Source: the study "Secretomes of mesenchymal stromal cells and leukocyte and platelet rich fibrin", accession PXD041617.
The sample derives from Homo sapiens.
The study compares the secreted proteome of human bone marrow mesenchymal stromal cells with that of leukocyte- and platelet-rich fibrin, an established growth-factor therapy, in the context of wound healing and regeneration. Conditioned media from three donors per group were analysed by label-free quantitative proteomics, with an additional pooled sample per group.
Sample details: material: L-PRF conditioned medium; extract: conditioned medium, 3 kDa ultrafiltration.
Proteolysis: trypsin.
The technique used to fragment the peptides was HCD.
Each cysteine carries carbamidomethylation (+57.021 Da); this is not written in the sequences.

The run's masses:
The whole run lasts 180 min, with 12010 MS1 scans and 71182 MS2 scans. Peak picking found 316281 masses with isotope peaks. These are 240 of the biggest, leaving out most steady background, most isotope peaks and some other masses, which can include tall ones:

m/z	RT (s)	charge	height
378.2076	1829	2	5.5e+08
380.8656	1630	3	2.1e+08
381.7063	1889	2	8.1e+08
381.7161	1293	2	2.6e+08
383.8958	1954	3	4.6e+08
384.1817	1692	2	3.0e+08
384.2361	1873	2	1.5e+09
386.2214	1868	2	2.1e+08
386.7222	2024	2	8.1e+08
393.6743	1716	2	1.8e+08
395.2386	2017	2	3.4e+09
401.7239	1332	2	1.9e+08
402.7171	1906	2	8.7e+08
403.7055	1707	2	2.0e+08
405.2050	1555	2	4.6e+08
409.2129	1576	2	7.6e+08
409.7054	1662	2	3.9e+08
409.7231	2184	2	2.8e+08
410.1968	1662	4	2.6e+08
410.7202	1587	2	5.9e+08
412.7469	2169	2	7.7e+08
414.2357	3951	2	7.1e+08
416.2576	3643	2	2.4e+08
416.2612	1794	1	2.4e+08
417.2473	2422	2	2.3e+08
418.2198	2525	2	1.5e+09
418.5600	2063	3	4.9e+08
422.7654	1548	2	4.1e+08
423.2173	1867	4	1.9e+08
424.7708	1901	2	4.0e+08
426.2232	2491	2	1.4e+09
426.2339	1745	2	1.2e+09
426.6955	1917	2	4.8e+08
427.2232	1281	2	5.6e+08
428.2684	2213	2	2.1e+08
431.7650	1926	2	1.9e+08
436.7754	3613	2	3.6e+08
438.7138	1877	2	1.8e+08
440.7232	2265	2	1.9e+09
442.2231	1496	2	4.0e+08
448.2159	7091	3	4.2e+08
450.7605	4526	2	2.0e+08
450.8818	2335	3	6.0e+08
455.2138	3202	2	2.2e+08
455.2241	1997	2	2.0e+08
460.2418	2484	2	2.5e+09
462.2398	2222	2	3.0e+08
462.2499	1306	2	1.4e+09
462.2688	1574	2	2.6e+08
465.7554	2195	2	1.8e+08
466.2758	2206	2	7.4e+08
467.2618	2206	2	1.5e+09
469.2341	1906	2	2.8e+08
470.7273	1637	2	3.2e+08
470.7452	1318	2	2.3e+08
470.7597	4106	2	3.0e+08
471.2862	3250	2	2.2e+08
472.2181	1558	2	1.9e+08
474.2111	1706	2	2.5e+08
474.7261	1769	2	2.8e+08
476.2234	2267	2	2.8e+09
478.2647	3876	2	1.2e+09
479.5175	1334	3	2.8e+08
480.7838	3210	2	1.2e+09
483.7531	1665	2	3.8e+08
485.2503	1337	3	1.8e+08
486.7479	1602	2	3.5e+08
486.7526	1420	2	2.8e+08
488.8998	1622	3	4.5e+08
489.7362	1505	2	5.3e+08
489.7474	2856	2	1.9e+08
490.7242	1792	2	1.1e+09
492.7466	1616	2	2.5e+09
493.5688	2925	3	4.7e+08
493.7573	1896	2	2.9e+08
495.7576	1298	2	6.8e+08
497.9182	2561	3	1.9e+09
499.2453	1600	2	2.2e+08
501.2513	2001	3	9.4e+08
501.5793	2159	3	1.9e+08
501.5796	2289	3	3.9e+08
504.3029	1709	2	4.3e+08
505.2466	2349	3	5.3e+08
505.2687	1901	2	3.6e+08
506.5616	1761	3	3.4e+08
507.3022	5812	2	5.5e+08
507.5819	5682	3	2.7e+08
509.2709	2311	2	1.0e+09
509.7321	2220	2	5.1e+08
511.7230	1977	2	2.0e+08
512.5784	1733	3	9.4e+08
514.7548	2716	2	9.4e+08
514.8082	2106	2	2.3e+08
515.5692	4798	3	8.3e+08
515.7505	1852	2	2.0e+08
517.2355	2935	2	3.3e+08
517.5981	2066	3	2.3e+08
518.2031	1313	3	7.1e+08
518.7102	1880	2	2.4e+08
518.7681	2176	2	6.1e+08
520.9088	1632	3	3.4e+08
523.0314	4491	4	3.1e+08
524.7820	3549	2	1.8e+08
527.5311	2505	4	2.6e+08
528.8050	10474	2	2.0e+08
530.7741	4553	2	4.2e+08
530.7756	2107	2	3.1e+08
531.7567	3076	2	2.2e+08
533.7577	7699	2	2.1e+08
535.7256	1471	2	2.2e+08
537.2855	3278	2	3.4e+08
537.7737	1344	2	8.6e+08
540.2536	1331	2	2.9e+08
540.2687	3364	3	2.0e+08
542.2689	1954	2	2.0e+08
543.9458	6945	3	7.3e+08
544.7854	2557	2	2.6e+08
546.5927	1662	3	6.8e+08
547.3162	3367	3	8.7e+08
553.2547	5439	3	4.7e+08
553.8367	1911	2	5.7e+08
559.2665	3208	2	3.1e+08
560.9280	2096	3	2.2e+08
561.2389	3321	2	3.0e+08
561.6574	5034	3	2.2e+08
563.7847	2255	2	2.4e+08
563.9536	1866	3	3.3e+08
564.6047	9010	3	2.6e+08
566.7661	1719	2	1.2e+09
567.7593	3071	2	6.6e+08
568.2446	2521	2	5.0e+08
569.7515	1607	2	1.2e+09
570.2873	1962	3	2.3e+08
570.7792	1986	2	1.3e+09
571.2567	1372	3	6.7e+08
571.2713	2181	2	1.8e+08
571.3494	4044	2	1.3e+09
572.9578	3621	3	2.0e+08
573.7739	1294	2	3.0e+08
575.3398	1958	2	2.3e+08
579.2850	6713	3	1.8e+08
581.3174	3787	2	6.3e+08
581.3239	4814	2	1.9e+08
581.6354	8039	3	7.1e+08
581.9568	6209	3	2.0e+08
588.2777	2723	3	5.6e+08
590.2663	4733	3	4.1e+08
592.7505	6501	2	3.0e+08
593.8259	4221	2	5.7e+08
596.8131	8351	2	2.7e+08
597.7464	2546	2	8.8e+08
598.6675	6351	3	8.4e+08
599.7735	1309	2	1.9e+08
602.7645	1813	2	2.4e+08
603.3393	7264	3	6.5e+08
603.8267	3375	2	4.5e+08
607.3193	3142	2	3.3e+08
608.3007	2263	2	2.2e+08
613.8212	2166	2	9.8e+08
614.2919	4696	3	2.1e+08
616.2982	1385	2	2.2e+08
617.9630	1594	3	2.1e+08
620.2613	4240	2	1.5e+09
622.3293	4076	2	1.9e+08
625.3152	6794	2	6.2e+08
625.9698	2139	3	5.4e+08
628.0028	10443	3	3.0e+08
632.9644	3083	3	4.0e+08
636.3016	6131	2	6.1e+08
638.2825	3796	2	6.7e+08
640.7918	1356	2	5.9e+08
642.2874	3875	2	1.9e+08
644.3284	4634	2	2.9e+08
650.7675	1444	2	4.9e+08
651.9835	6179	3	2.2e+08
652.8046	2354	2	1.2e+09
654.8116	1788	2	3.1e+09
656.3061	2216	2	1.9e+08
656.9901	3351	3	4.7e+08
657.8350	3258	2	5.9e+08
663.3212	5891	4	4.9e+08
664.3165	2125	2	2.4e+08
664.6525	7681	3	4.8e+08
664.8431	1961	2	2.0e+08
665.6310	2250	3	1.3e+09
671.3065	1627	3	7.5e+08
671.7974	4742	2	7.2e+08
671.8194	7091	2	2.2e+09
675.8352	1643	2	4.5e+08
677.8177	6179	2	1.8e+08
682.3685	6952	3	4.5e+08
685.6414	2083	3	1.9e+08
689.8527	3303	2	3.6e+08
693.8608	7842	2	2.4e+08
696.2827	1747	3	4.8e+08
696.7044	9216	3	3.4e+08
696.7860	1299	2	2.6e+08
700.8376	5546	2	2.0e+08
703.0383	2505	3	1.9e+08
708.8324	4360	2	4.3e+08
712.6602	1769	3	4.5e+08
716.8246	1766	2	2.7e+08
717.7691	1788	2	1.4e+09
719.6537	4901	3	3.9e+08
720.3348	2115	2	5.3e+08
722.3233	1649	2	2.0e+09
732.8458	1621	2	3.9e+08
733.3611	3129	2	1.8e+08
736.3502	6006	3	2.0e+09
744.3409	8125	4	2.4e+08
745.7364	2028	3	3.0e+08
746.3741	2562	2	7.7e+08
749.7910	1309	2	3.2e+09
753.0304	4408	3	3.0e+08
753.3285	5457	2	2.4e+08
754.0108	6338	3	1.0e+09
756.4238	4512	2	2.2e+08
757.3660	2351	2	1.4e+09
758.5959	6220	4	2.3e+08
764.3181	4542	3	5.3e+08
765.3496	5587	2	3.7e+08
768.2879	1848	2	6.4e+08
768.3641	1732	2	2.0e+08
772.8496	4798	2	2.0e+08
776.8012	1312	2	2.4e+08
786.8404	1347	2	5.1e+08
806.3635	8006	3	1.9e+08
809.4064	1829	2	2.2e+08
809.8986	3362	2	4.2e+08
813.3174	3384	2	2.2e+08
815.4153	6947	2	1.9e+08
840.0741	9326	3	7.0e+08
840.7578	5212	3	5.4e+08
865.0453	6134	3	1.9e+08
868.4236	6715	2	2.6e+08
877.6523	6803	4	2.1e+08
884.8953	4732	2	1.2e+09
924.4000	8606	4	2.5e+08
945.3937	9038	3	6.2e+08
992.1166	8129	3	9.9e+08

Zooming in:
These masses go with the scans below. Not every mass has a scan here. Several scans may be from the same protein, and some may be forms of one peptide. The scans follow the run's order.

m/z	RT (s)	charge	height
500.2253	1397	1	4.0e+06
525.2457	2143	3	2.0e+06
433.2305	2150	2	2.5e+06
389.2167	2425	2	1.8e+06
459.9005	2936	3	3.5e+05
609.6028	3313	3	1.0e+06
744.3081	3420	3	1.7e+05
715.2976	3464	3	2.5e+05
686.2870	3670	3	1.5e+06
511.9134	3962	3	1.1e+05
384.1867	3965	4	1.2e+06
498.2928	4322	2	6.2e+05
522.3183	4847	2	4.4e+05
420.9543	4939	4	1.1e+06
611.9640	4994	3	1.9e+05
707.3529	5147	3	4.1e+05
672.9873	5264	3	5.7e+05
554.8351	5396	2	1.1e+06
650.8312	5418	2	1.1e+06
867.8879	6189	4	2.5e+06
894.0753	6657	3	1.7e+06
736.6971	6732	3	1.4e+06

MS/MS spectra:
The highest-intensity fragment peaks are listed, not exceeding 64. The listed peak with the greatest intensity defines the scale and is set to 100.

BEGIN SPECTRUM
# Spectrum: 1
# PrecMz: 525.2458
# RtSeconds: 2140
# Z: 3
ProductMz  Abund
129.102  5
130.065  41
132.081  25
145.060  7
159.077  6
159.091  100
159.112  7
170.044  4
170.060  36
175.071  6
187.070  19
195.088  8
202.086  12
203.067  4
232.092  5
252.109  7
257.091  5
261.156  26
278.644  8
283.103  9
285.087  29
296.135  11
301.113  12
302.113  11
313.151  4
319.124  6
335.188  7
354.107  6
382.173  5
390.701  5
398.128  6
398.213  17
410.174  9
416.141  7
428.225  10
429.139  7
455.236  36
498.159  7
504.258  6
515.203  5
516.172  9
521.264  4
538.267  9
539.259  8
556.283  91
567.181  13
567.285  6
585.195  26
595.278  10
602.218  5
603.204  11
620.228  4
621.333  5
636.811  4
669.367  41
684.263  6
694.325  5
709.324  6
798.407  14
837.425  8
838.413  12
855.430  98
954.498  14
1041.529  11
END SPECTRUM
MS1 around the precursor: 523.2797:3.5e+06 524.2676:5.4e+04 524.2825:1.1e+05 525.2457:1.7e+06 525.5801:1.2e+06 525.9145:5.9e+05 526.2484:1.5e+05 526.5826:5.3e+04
Top hit: WDSGSSVGEITGHNK, probability 0.99
Fragment matches:
imm. W 159.091
y8 855.430
y5 556.283
y6 669.367
y4 455.236
y2 261.156
int GE 187.070
y3 398.213
y9 954.498
y7 798.407
b2 302.113
y10 1041.529
int TGH 296.135
y5-H2O 538.267
int TGHN 410.174
y5++ 278.644
y5-NH3 539.259
int GH 195.088
y8-H2O 837.425
y6++ 335.188
int SG 145.060
int HN 252.109
int SS 175.071
int SGSS 319.124
int TG 159.077
int SGS 232.092
y7-H2O++ 390.701
b6-H2O 602.218
y1-H2O 129.102
y14++ 694.325
b6 620.228
y13++ 636.811
y10++ 521.264
int DS 203.067

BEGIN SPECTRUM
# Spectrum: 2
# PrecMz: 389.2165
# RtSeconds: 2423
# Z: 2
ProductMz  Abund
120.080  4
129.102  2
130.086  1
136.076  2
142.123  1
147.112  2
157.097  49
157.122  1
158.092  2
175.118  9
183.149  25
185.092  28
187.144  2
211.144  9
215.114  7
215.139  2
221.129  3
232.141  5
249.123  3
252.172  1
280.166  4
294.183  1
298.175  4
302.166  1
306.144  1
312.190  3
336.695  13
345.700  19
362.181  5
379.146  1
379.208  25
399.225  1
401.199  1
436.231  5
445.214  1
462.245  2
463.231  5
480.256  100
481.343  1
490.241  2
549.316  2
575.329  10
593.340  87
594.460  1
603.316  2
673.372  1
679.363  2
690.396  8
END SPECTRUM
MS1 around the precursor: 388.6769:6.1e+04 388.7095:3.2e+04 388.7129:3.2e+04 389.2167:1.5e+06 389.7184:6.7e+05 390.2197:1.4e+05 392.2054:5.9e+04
Top hit: SPLTFGR, probability 0.99
Fragment matches:
y4 480.256
y5 593.340
a2 157.097
b2 185.092
int PL-CO 183.149
y3 379.208
y6++ 345.700
y6-H2O++ 336.695
y5-H2O 575.329
int PL 211.144
y1 175.118
y6 690.396
y2-NH3 215.114
y2 232.141
y3-NH3 362.181
y4-NH3 463.231
b3-H2O 280.166
imm. F 120.080
b3 298.175
int TF-CO 221.129
int TF 249.123
int PLT 312.190
y1-NH3 158.092
int LT-CO 187.144
int LT 215.139
y4-H2O 462.245
b6 603.316
y6-NH3 673.372
b4 399.225
int TFG 306.144
int PLT-H2O 294.183

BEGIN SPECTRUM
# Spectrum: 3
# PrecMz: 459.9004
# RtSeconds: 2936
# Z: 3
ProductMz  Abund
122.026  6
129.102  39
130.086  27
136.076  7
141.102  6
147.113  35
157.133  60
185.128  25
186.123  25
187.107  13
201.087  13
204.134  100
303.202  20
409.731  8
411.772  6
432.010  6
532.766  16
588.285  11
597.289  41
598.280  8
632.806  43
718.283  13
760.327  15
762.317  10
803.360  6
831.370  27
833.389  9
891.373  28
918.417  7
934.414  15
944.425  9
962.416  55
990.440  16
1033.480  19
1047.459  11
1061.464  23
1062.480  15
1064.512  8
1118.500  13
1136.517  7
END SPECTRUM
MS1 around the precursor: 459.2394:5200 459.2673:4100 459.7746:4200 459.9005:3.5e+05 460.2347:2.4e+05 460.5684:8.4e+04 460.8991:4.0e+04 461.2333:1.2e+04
Top hit: LAEMDRDLMVGK, probability 0.99
Fragment matches:
y2 204.134
a2 157.133
y11++ 632.806
y10++ 597.289
y1-H2O 129.102
y1 147.113
b7 831.370
y1-NH3 130.086
b2 185.128
y2-H2O 186.123
y3 303.202
y9++ 532.766
int AE 201.087
y2-NH3 187.107
y10-H2O++ 588.285
y7++ 409.731
y9 1064.512

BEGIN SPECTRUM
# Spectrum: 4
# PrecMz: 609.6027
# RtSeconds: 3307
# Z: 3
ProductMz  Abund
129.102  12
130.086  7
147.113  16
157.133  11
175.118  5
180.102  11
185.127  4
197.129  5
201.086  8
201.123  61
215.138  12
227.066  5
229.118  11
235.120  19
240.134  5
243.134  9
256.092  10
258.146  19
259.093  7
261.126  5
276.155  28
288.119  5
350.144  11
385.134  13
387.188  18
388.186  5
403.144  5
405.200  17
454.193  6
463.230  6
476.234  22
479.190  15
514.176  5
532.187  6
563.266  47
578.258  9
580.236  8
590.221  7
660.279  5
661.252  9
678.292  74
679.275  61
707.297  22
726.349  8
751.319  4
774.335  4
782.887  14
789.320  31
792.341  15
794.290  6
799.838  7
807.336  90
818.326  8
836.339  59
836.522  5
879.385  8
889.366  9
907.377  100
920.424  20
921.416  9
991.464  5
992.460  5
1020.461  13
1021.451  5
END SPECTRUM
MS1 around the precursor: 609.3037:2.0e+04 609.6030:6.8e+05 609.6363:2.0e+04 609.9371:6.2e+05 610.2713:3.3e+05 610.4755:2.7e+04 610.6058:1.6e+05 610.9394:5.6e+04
Top hit: DLPHDEEALEDSAEEK, probability 0.99
Fragment matches:
b8 907.377
y7 807.336
y6 678.292
a2 201.123
b7 836.339
y5 563.266
y7-H2O 789.320
y2 276.155
y4 476.234
b6 707.297
y8 920.424
int PH 235.120
y2-H2O 258.146
y3-H2O 387.188
y3 405.200
y1 147.113
int PHDE 479.190
b9 1020.461
y1-H2O 129.102
int LE-CO 215.138
int PHD 350.144
b2 229.118
int AL-CO 157.133
int LE 243.134
b5 578.258
b8-H2O 889.366
int EA 201.086
b7-H2O 818.326
a8 879.385
y14++ 799.838
y1-NH3 130.086
int EE 259.093
b4 463.230
b8++ 454.193
a9 992.460
int EDSA 403.144
y9 991.464
y6-H2O 660.279
int SAE 288.119
int AL 185.127
y13++ 751.319

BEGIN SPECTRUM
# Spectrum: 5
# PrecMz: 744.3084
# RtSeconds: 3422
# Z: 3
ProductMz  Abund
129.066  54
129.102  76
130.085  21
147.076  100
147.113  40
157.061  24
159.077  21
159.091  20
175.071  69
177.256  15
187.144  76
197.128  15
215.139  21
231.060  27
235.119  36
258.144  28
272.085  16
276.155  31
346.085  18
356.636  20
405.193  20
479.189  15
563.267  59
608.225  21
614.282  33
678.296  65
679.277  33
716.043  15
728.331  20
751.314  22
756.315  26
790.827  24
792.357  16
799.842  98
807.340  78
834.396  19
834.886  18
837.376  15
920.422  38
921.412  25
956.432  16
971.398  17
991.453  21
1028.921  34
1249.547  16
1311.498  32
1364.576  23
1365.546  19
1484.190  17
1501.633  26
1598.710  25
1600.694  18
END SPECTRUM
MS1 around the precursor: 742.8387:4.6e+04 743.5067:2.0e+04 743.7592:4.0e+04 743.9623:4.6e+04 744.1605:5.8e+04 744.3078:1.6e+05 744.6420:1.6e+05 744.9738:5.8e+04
Against scan 4, this peptide measures about 404.12 Da heavier. Recurring here: that scan's y3, y5, y6, y7, y8, y9, y13++ and y14++. Shifted by that mass: that scan's b8 to 1311.498 (b12 here).
Top hit: SSDDDLPHDEEALEDSAEEK, probability 0.99
Fragment matches:
a2 147.076
y14++ 799.842
y7 807.340
y1-H2O 129.102
b2 175.071
y6 678.296
y5 563.267
y1 147.113
y8 920.422
int PH 235.119
y18++ 1028.921
b12 1311.498
y2 276.155
y2-H2O 258.144
int DD 231.060
y13 1501.633
y14 1598.710
y14-H2O++ 790.827
b2-H2O 157.061
y12 1364.576
y13++ 751.314
y1-NH3 130.085
y9 991.453
int SA 159.077
y3 405.193
int DDD 346.085
y17++ 971.398
b3-H2O 272.085
y11 1249.547
int PHDE 479.189

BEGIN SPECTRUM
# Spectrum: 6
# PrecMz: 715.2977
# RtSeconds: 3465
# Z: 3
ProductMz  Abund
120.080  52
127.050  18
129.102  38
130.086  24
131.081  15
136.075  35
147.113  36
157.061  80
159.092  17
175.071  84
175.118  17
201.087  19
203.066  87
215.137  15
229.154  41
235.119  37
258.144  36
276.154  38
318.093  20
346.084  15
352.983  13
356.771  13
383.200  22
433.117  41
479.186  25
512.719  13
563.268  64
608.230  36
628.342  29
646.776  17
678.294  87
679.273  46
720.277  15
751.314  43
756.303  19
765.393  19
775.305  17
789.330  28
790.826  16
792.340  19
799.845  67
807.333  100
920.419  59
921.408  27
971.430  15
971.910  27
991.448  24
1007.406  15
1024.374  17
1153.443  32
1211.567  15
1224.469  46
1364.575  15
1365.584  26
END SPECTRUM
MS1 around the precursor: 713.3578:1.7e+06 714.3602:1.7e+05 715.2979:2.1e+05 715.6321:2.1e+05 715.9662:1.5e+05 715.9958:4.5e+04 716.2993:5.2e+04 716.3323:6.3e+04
Compared with scan 5, the neutral mass is about 87.03 Da lighter. Shared peaks include scan 5's y5, y6, y7, y8, y9, y12, y13++ and y14++. Moved by the same mass: that scan's b12 to 1224.469 (b11 here).
Top hit: SDDDLPHDEEALEDSAEEK, probability 0.99
Fragment matches:
y7 807.333
y6 678.294
b2 203.066
a2 175.071
y14++ 799.845
y5 563.268
y8 920.419
b11 1224.469
y13++ 751.314
b4 433.117
y2 276.154
y1-H2O 129.102
int PH 235.119
y2-H2O 258.144
int PHDEE 608.230
y1 147.113
b10 1153.443
y7-H2O 789.330
int PHDE 479.186
y9 991.448
y1-NH3 130.086
b3 318.093
int EA 201.087
b9 1024.374
y14-H2O++ 790.826
y12 1364.575
y17++ 971.430

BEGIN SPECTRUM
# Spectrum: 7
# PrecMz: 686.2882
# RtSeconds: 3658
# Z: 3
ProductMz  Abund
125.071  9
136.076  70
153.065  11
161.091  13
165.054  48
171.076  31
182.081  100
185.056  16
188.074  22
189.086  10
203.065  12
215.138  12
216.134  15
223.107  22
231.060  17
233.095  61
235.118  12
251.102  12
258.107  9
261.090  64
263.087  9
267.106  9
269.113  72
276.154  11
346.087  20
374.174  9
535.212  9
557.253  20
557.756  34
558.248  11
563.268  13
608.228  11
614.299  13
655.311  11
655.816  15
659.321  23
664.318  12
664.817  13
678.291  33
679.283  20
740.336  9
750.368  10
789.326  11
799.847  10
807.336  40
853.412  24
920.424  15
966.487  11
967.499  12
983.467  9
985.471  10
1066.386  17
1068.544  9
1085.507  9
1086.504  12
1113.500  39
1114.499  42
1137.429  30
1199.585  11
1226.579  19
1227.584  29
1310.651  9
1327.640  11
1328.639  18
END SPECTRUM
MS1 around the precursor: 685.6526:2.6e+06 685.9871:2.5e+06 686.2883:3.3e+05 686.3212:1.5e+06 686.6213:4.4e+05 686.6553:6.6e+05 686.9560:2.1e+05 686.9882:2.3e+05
Compared with scan 6, the neutral mass is about 87.03 Da lighter. Shared peaks include scan 6's y2, y5, y6, y7, y8 and y14++. Moved by the same mass: scan 6's b3 to 231.060 (b2 here), b4 to 346.087 (b3 here), b11 to 1137.429 (b10 here).
Top hit: DDDLPHDEEALEDSAEEK, probability 0.99
Fragment matches:
y7 807.336
y6 678.291
b10 1137.429
b3 346.087
b9 1066.386
b2 231.060
y8 920.424
y5 563.268
a2 203.065
y2 276.154
y7-H2O 789.326
y14++ 799.847

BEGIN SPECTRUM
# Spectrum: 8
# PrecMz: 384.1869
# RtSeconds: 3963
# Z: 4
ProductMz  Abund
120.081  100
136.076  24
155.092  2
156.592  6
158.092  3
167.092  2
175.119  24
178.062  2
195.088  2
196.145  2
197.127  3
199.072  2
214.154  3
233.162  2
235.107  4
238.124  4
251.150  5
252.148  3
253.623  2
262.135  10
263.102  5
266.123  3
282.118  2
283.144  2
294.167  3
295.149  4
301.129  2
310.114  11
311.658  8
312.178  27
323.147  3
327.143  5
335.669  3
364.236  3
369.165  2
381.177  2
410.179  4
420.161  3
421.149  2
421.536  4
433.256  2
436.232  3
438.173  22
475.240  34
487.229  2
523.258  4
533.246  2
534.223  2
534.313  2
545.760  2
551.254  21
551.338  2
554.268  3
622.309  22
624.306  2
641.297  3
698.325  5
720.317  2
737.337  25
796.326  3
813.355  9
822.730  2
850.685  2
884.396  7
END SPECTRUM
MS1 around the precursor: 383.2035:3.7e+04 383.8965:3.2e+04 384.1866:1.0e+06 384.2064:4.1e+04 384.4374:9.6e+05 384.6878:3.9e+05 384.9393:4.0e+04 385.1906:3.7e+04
Top hit: VDGHQLFDFYHR, probability 0.99
Fragment matches:
imm. F 120.081
y3 475.240
y2 312.178
y5 737.337
y1 175.119
imm. Y 136.076
int DGHQ 438.173
y4 622.309
int DGH 310.114
y4++ 311.658
y6 884.396
y2++ 156.592
int FD 263.102
int LFDF 523.258
int FD-CO 235.107
y9+++ 421.536
y3++ 238.124
y2-NH3 295.149
int HQ 266.123
y8-H2O++ 554.268
int GHQ 323.147
int GHQL 436.232
y1-NH3 158.092
y2-H2O 294.167
int GH 195.088
int YH 301.129
int GH-CO 167.092

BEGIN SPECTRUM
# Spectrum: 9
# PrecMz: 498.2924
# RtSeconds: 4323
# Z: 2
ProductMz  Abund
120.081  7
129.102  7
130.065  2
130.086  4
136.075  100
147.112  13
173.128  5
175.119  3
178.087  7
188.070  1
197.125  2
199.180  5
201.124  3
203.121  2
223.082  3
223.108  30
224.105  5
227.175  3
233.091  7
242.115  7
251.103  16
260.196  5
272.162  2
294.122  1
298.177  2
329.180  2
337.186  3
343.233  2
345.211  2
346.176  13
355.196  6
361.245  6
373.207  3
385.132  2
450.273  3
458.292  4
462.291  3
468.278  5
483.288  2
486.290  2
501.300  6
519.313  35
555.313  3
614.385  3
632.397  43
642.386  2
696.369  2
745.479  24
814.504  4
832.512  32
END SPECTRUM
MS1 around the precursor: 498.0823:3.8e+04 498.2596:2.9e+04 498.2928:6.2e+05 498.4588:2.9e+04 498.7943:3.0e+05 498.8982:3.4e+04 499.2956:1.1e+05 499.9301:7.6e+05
Top hit: YSILGTTLK, probability 0.99
Fragment matches:
imm. Y 136.075
y6 632.397
y5 519.313
y8 832.512
a2 223.108
y7 745.479
b2 251.103
y1 147.112
b3-H2O 346.176
y1-H2O 129.102
b2-H2O 233.091
y3 361.245
y5-H2O 501.300
int IL-CO 199.180
y2 260.196
int SI-CO 173.128
y8-H2O 814.504
y1-NH3 130.086
y6-H2O 614.385
int LGTT 373.207
int IL 227.175
int SI 201.124
y4 462.291
y3-H2O 343.233
int LGT 272.162

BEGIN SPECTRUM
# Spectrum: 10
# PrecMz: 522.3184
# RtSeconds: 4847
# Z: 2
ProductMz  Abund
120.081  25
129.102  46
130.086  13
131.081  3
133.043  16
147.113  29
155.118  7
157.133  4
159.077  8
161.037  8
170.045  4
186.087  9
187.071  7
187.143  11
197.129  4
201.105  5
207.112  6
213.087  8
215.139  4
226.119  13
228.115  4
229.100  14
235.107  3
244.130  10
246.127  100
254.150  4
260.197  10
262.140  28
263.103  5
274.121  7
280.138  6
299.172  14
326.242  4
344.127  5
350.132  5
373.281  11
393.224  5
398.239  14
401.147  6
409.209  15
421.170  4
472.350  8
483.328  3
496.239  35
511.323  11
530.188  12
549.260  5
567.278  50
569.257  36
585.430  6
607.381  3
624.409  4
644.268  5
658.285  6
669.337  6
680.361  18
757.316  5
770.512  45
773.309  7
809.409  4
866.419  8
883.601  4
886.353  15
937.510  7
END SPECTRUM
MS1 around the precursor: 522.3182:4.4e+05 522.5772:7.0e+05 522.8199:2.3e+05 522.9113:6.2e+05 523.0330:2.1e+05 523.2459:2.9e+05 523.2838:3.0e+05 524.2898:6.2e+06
Top hit: CIGQIVLLK, probability 0.99
Fragment matches:
a2 246.127
y1-H2O 129.102
y7 770.512
y1 147.113
a1 133.043
int IGQ 299.172
int GQIV 398.239
y1-NH3 130.086
y3 373.281
y2 260.197
y4 472.350
b2 274.121
y5 585.430
int IVL 326.242
y8 883.601

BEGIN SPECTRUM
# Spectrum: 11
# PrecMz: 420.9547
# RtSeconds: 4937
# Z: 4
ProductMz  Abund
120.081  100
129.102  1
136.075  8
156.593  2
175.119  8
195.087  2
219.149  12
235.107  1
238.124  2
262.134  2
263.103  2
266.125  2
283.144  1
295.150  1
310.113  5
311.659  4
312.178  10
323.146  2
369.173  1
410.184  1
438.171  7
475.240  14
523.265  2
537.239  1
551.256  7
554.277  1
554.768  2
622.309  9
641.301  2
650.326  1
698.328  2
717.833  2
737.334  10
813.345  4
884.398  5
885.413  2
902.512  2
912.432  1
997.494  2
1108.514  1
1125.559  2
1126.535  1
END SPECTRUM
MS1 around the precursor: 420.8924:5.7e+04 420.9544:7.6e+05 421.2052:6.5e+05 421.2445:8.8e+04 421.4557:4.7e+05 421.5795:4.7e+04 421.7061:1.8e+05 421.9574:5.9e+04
Relative to scan 8, the neutral mass is about 147.07 Da heavier. Recurring here: that scan's y2, y2++, y3, y3++, y4, y4++, y5 and y6.
Top hit: FVDGHQLFDFYHR, probability 0.99
Fragment matches:
imm. F 120.081
y3 475.240
a2 219.149
y2 312.178
y5 737.334
y4 622.309
imm. Y 136.075
y1 175.119
int DGHQ 438.171
int DGH 310.113
y6 884.398
y4++ 311.659
y7 997.494
y8-NH3++ 554.768
y3++ 238.124
y2++ 156.593
y8 1125.559
int GHQ 323.146
int FD 263.103
y11++ 717.833
int GH 195.087
int HQ 266.125
int FD-CO 235.107
y2-NH3 295.150
y5++ 369.173
y8-H2O++ 554.277
y8-NH3 1108.514

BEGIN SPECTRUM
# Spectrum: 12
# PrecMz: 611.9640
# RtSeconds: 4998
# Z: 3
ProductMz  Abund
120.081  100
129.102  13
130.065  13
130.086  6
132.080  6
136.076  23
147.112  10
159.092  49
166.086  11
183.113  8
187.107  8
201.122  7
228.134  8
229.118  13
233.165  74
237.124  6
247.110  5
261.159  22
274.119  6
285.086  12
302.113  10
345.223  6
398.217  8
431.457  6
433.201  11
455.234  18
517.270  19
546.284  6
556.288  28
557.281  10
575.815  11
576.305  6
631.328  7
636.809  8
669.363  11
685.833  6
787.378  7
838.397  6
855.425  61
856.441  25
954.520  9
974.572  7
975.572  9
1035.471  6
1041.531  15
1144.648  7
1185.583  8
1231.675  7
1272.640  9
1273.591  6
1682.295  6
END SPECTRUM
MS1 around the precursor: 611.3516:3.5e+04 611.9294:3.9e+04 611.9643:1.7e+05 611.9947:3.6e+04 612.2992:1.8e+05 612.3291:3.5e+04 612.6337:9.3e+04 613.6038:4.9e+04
Compared with scan 1, the neutral mass is about 260.15 Da heavier. The peaks in common include scan 1's y3, y4, y5, y6, y8, y10 and y13++.
Top hit: FLWDSGSSVGEITGHNK, probability 0.99
Fragment matches:
imm. F 120.081
a2 233.165
y8 855.425
imm. W 159.092
y5 556.288
b2 261.159
y4 455.234
y10 1041.531
y1-H2O 129.102
y6 669.363
int WD 302.113
y1 147.112
y13 1272.640
y12 1185.583
y13++ 636.809
int SV 187.107
y3 398.217
b15++ 787.378
y1-NH3 130.086
y8-NH3 838.397
int WD-CO 274.119

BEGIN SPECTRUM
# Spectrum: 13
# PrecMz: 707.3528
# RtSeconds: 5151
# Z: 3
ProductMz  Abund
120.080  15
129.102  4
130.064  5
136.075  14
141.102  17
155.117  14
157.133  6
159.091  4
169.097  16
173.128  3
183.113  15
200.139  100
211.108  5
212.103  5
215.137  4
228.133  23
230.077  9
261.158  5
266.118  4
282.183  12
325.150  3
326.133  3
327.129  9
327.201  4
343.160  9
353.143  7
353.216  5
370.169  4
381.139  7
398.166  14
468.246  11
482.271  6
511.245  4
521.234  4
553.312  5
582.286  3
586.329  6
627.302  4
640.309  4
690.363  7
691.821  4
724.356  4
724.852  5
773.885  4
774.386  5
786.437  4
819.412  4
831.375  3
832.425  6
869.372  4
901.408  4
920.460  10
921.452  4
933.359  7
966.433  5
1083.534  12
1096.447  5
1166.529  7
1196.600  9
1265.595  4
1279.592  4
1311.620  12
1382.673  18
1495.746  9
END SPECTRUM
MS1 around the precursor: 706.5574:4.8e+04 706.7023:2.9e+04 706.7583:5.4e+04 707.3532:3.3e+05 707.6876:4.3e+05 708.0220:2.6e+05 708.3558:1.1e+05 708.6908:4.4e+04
Top hit: NIDNPALADIYTEHAHQVV, probability 0.99
Fragment matches:
a2 200.139
b2 228.133
y12 1382.673
int PA-CO 141.102
int PA 169.097
imm. Y 136.075
int DNPA 398.166
y11 1311.620
int PAL 282.183
y9 1083.534
int PALAD 468.246
y8 920.460
y13 1495.746
b3 343.160
y10 1196.600
int DN 230.077
int DNP 327.129
y6 690.363
y15++ 832.425
y4 482.271
int NP 212.103
b2-NH3 211.108
int PALA 353.216
y5 553.312
y3-H2O 327.201
y7 819.412
b3-NH3 326.133
b3-H2O 325.150

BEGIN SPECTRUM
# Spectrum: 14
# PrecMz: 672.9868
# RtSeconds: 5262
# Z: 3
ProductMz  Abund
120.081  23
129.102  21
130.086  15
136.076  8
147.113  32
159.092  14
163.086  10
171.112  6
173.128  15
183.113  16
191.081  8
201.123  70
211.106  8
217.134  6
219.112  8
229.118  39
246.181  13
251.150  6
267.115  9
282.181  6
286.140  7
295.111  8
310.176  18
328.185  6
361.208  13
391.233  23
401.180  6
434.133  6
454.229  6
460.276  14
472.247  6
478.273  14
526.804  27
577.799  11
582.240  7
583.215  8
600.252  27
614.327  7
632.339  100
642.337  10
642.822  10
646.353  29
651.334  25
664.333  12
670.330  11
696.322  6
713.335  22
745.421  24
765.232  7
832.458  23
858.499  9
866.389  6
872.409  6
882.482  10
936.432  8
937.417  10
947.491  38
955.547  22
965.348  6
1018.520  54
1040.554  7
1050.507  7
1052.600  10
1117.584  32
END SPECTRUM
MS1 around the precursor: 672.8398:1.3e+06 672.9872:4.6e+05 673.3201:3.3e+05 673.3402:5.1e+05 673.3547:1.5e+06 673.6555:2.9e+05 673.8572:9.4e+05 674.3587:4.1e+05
Top hit: SLTCGDSEDPPADVAIELK, probability 0.85
Fragment matches:
b2 201.123
y1 147.113
y10++ 526.804
y9 955.547
y1-H2O 129.102
b2-H2O 183.113
a2 173.128
y1-NH3 130.086
y9++ 478.273
y10 1052.600
y8 858.499
int ADV 286.140
int PADVA 454.229
b9 965.348
int TCGD 434.133

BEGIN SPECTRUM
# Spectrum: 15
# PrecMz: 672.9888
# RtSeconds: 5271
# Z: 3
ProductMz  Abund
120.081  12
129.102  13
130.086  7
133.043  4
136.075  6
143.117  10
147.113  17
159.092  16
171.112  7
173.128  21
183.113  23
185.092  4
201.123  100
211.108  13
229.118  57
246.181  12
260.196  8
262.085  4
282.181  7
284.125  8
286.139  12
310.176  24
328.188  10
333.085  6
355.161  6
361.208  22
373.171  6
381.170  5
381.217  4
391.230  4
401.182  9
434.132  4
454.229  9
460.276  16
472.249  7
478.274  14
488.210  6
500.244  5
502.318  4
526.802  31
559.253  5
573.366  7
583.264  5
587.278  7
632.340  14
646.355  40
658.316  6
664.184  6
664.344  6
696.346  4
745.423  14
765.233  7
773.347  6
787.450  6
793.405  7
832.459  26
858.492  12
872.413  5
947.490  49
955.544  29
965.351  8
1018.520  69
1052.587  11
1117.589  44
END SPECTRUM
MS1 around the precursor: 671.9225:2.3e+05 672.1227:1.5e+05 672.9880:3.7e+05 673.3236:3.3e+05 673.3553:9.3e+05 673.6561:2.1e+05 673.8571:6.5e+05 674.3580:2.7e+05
Same precursor as scan 14 and at about the same time. Recurring here: scan 14's b2, b9, y1, y8, y9, y9++, y10 and y10++.
Top hit: SLTCGDSEDPPADVAIELK, probability 0.99
Fragment matches:
b2 201.123
y10++ 526.802
y9 955.544
b2-H2O 183.113
a2 173.128
y1 147.113
y9++ 478.274
y1-H2O 129.102
y8 858.492
int ADV 286.139
y10 1052.587
int PADVA 454.229
y2 260.196
int PAD 284.125
b9 965.351
y1-NH3 130.086
y5 573.366
y7 787.450
int CGD 333.085
imm. C(cam) 133.043
int TCGD 434.132
y4 502.318

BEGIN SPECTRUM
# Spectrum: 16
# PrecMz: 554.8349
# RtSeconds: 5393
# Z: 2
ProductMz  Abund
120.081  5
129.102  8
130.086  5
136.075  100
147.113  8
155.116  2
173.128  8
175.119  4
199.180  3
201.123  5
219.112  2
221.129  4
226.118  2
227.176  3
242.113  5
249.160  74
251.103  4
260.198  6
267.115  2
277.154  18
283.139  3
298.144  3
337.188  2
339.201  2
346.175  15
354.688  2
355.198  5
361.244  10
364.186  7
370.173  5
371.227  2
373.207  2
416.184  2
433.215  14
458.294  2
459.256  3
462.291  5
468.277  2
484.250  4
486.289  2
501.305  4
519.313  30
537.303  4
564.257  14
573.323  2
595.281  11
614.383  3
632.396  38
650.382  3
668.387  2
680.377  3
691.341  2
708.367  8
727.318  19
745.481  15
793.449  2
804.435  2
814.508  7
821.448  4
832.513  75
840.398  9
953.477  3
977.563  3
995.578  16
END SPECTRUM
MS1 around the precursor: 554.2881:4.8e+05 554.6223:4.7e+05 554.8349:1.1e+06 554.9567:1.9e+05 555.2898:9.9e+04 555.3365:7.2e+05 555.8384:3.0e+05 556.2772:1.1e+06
Against scan 9, the neutral mass is about 113.08 Da heavier. The peaks in common include scan 9's y1, y2, y3, y4, y5, y6, y7 and y8. Moved by the same mass: scan 9's b2 to 364.186 (b3 here).
Top hit: LYSILGTTLK, probability 0.99
Fragment matches:
imm. Y 136.075
y8 832.513
a2 249.160
y6 632.396
y5 519.313
b2 277.154
y9 995.578
b3-H2O 346.175
y7 745.481
y3 361.244
int SI-CO 173.128
y1 147.113
y1-H2O 129.102
b3 364.186
y8-H2O 814.508
y2 260.198
int SI 201.123
y4 462.291
y1-NH3 130.086
y5-H2O 501.305
int YS 251.103
y9-H2O 977.563
y6-H2O 614.383
int IL 227.176
int IL-CO 199.180
b4-H2O 459.256
int LGTT 373.207
int SILG 371.227

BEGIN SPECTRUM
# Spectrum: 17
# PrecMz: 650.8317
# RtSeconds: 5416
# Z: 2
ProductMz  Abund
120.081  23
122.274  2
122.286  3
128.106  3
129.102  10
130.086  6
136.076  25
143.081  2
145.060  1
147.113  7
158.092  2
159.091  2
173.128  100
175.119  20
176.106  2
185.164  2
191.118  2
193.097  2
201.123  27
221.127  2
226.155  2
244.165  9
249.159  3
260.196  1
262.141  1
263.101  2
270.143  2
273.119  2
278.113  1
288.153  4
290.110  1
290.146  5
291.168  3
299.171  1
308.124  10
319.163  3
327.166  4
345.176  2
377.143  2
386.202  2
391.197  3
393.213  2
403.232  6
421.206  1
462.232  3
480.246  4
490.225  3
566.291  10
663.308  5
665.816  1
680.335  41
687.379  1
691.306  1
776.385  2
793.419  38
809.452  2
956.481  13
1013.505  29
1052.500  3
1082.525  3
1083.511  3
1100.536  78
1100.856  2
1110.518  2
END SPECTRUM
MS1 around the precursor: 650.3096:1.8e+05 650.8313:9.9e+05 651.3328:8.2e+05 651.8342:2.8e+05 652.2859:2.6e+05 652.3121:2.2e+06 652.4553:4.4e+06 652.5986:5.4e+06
Top hit: SLSGYINYLDR, probability 0.99
Fragment matches:
a2 173.128
y9 1100.536
y5 680.335
y6 793.419
y8 1013.505
b2 201.123
imm. Y 136.076
y1 175.119
y7 956.481
y4 566.291
int SGY 308.124
y3 403.232
y5-NH3 663.308
y2 290.146
b4-H2O 327.166
b3 288.153
y9-NH3 1083.511
y9-H2O 1082.525
b5-H2O 490.225
int YIN 391.197
y6-NH3 776.385
y1-NH3 158.092
b3-H2O 270.143
y3-NH3 386.202
y2-NH3 273.119
b4 345.176
int NY 278.113
int LSGY 421.206
int SG 145.060

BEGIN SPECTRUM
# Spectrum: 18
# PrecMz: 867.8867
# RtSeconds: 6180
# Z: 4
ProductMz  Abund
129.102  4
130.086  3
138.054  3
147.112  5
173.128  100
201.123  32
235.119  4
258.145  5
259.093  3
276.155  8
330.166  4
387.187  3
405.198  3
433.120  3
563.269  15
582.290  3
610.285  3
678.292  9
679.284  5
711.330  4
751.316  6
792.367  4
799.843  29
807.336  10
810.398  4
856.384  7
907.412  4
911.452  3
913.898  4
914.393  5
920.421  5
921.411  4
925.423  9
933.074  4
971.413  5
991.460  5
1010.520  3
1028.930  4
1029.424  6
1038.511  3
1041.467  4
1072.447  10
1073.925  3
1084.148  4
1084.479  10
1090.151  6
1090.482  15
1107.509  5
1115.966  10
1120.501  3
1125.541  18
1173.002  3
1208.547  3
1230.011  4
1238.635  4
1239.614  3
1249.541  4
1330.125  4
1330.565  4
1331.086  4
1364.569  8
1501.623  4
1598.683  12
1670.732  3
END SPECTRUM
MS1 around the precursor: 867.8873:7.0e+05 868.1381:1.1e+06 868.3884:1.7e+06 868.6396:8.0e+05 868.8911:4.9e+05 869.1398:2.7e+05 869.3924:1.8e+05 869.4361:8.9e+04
Compared with scan 5, this peptide measures about 1237.61 Da heavier. The peaks in common include that scan's y11, y12, y13, y13++, y14, y14++, y17++ and y18++.
Top hit: SLEETLHTVDLSSDDDLPHDEEALEDSAEEK, probability 0.99
Fragment matches:
a2 173.128
b2 201.123
y14++ 799.843
b10 1125.541
y5 563.269
y29+++ isotope 1090.482
y14 1598.683
y7 807.336
y19++ 1072.447
y20++ 1115.966
y6 678.292
y12 1364.569
y2 276.155
y15++ 856.384
y13++ 751.316
y29+++ 1090.151
y18++ isotope 1029.424
y9 991.460
y1 147.112
y8 920.421
y16++ isotope 914.393
y2-H2O 258.145
y17++ 971.413
y22++ 1230.011
b7 810.398
int PH 235.119
b3 330.166
y18++ 1028.930
y1-H2O 129.102
y11 1249.541
b11 1238.635
y16++ 913.898
y13 1501.623
y10 1120.501
b8 911.452
int SDDD 433.120
y3 405.198
b9 1010.520
y3-H2O 387.187
int EE 259.093
y1-NH3 130.086

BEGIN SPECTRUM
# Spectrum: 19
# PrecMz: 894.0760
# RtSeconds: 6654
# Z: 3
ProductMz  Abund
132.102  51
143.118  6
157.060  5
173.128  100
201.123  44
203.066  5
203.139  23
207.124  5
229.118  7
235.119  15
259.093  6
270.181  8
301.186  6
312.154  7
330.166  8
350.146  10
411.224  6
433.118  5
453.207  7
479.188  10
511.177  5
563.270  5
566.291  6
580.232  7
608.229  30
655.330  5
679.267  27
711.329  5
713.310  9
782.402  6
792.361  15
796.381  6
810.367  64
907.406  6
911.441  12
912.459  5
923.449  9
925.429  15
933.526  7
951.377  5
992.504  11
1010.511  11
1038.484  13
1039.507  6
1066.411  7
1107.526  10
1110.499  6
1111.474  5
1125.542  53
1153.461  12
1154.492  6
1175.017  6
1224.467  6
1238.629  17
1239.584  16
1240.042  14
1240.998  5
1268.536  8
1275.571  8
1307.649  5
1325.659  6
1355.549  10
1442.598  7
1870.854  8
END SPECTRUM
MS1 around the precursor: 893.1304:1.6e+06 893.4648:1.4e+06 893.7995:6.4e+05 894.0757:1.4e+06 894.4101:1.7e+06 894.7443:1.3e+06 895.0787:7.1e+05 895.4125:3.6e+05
Relative to scan 18, this peptide measures about 788.31 Da lighter. The peaks in common include that scan's b2, b3, b8, b9, b10 and b11. Moved by the same mass: that scan's y13 to 713.310 (y6 here), y14 to 810.367 (y7 here).
Top hit: SLEETLHTVDLSSDDDLPHDEEAL, probability 0.99
Fragment matches:
a2 173.128
y7 810.367
b10 1125.542
y1 132.102
b2 201.123
int PHDEE 608.229
int PHDEEA 679.267
y2 203.139
b11 1238.629
int PH 235.119
y7-H2O 792.361
y9 1038.484
b8 911.441
b9-H2O 992.504
b9 1010.511
b10-H2O 1107.526
int PHD 350.146
y12 1355.549
int PHDE 479.188
y8 923.449
y6 713.310
b3 330.166
b17 1870.854
y11 1268.536
int DL 229.118
b3-H2O 312.154
int HTVD 453.207
y13 1442.598
b21++ 1175.017
b12 1325.659
b20++ 1110.499
int EE 259.093
b6-H2O 655.330
int HDEE 511.177
int SDDD 433.118
int SD 203.066
b10++ 563.270
b12-H2O 1307.649
int PH-CO 207.124

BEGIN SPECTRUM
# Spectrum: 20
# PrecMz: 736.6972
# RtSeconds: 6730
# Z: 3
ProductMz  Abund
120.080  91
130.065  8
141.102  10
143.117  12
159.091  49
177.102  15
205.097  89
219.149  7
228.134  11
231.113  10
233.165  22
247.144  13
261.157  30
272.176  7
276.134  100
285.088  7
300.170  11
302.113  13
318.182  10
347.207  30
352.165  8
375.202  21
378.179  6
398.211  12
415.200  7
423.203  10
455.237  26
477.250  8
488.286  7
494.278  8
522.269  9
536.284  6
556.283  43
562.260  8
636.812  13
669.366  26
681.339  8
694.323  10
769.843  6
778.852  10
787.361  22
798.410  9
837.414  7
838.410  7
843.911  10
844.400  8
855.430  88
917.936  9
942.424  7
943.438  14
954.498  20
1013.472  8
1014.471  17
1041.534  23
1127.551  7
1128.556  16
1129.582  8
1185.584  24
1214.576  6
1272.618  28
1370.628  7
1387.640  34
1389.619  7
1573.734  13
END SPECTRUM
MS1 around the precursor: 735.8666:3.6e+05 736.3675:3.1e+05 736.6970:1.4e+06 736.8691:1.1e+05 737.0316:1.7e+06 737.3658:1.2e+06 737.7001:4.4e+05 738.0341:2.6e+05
Relative to scan 12, the neutral mass is about 374.20 Da heavier. Recurring here: that scan's y4, y5, y6, y8, y10, y12, y13 and y13++.
Top hit: FGAVFLWDSGSSVGEITGHNK, probability 0.99
Fragment matches:
b3 276.134
imm. F 120.080
b2 205.097
y8 855.430
imm. W 159.091
y5 556.283
y14 1387.640
a4 347.207
y2 261.157
y13 1272.618
y4 455.237
y6 669.366
y12 1185.584
y10 1041.534
y15++ 787.361
b4 375.202
y9 954.498
y11 1128.556
a2 177.102
int VF 247.144
int WD 302.113
y13++ 636.812
y15 1573.734
y3 398.211
int LW 300.170
int GAV 228.134
y16++ 843.911
int AVF 318.182
y15-NH3++ 778.852
y14++ 694.323
y7 798.410
b5 522.269
a5 494.278
int VF-CO 219.149
y8-NH3 838.410
int LWD 415.200
int LW-CO 272.176
y8-H2O 837.414
y14-NH3 1370.628

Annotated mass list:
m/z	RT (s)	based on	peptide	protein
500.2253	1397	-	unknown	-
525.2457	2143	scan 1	WDSGSSVGEITGHNK	WDR1
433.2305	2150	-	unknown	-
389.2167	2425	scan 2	SPLTFGR	CAVIN2
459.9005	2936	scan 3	LAEMDRDLMVGK	LZIC
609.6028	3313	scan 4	DLPHDEEALEDSAEEK	CAVIN2
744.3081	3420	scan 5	SSDDDLPHDEEALEDSAEEK	CAVIN2
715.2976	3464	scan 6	SDDDLPHDEEALEDSAEEK	CAVIN2
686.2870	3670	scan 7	DDDLPHDEEALEDSAEEK	CAVIN2
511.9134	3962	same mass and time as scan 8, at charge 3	VDGHQLFDFYHR	LGALSL
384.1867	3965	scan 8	VDGHQLFDFYHR	LGALSL
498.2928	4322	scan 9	YSILGTTLK	WDR1
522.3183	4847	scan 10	CIGQIVLLK	WDR1
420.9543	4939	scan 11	FVDGHQLFDFYHR	LGALSL
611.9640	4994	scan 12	FLWDSGSSVGEITGHNK	WDR1
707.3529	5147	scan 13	NIDNPALADIYTEHAHQVV	WDR1
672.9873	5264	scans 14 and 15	SLTCGDSEDPPADVAIELK	LGALSL
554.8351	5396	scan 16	LYSILGTTLK	WDR1
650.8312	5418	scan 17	SLSGYINYLDR	WDR1
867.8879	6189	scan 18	SLEETLHTVDLSSDDDLPHDEEALEDSAEEK	CAVIN2
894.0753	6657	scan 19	SLEETLHTVDLSSDDDLPHDEEAL	CAVIN2
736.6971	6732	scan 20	FGAVFLWDSGSSVGEITGHNK	WDR1

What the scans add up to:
- Scans 1, 9, 10, 12, 13, 16, 17 and 20: 8 peptides of WD repeat-containing protein 1 (WDR1, O75083). These scans cover residues 44-62, 127-147, 296-306, 425-433 and 471-480 of its 606 residues.
- Scans 2, 4, 5, 6, 7, 18 and 19: 7 peptides of Caveolae-associated protein 2 (CAVIN2, O95810). These scans cover residues 192-222 and 293-299 of its 425 residues.
- Scans 8, 11, 14 and 15: 3 peptides of Galectin-related protein (LGALSL, Q3ZCW2). These scans cover residues 70-88 and 138-150 of its 172 residues.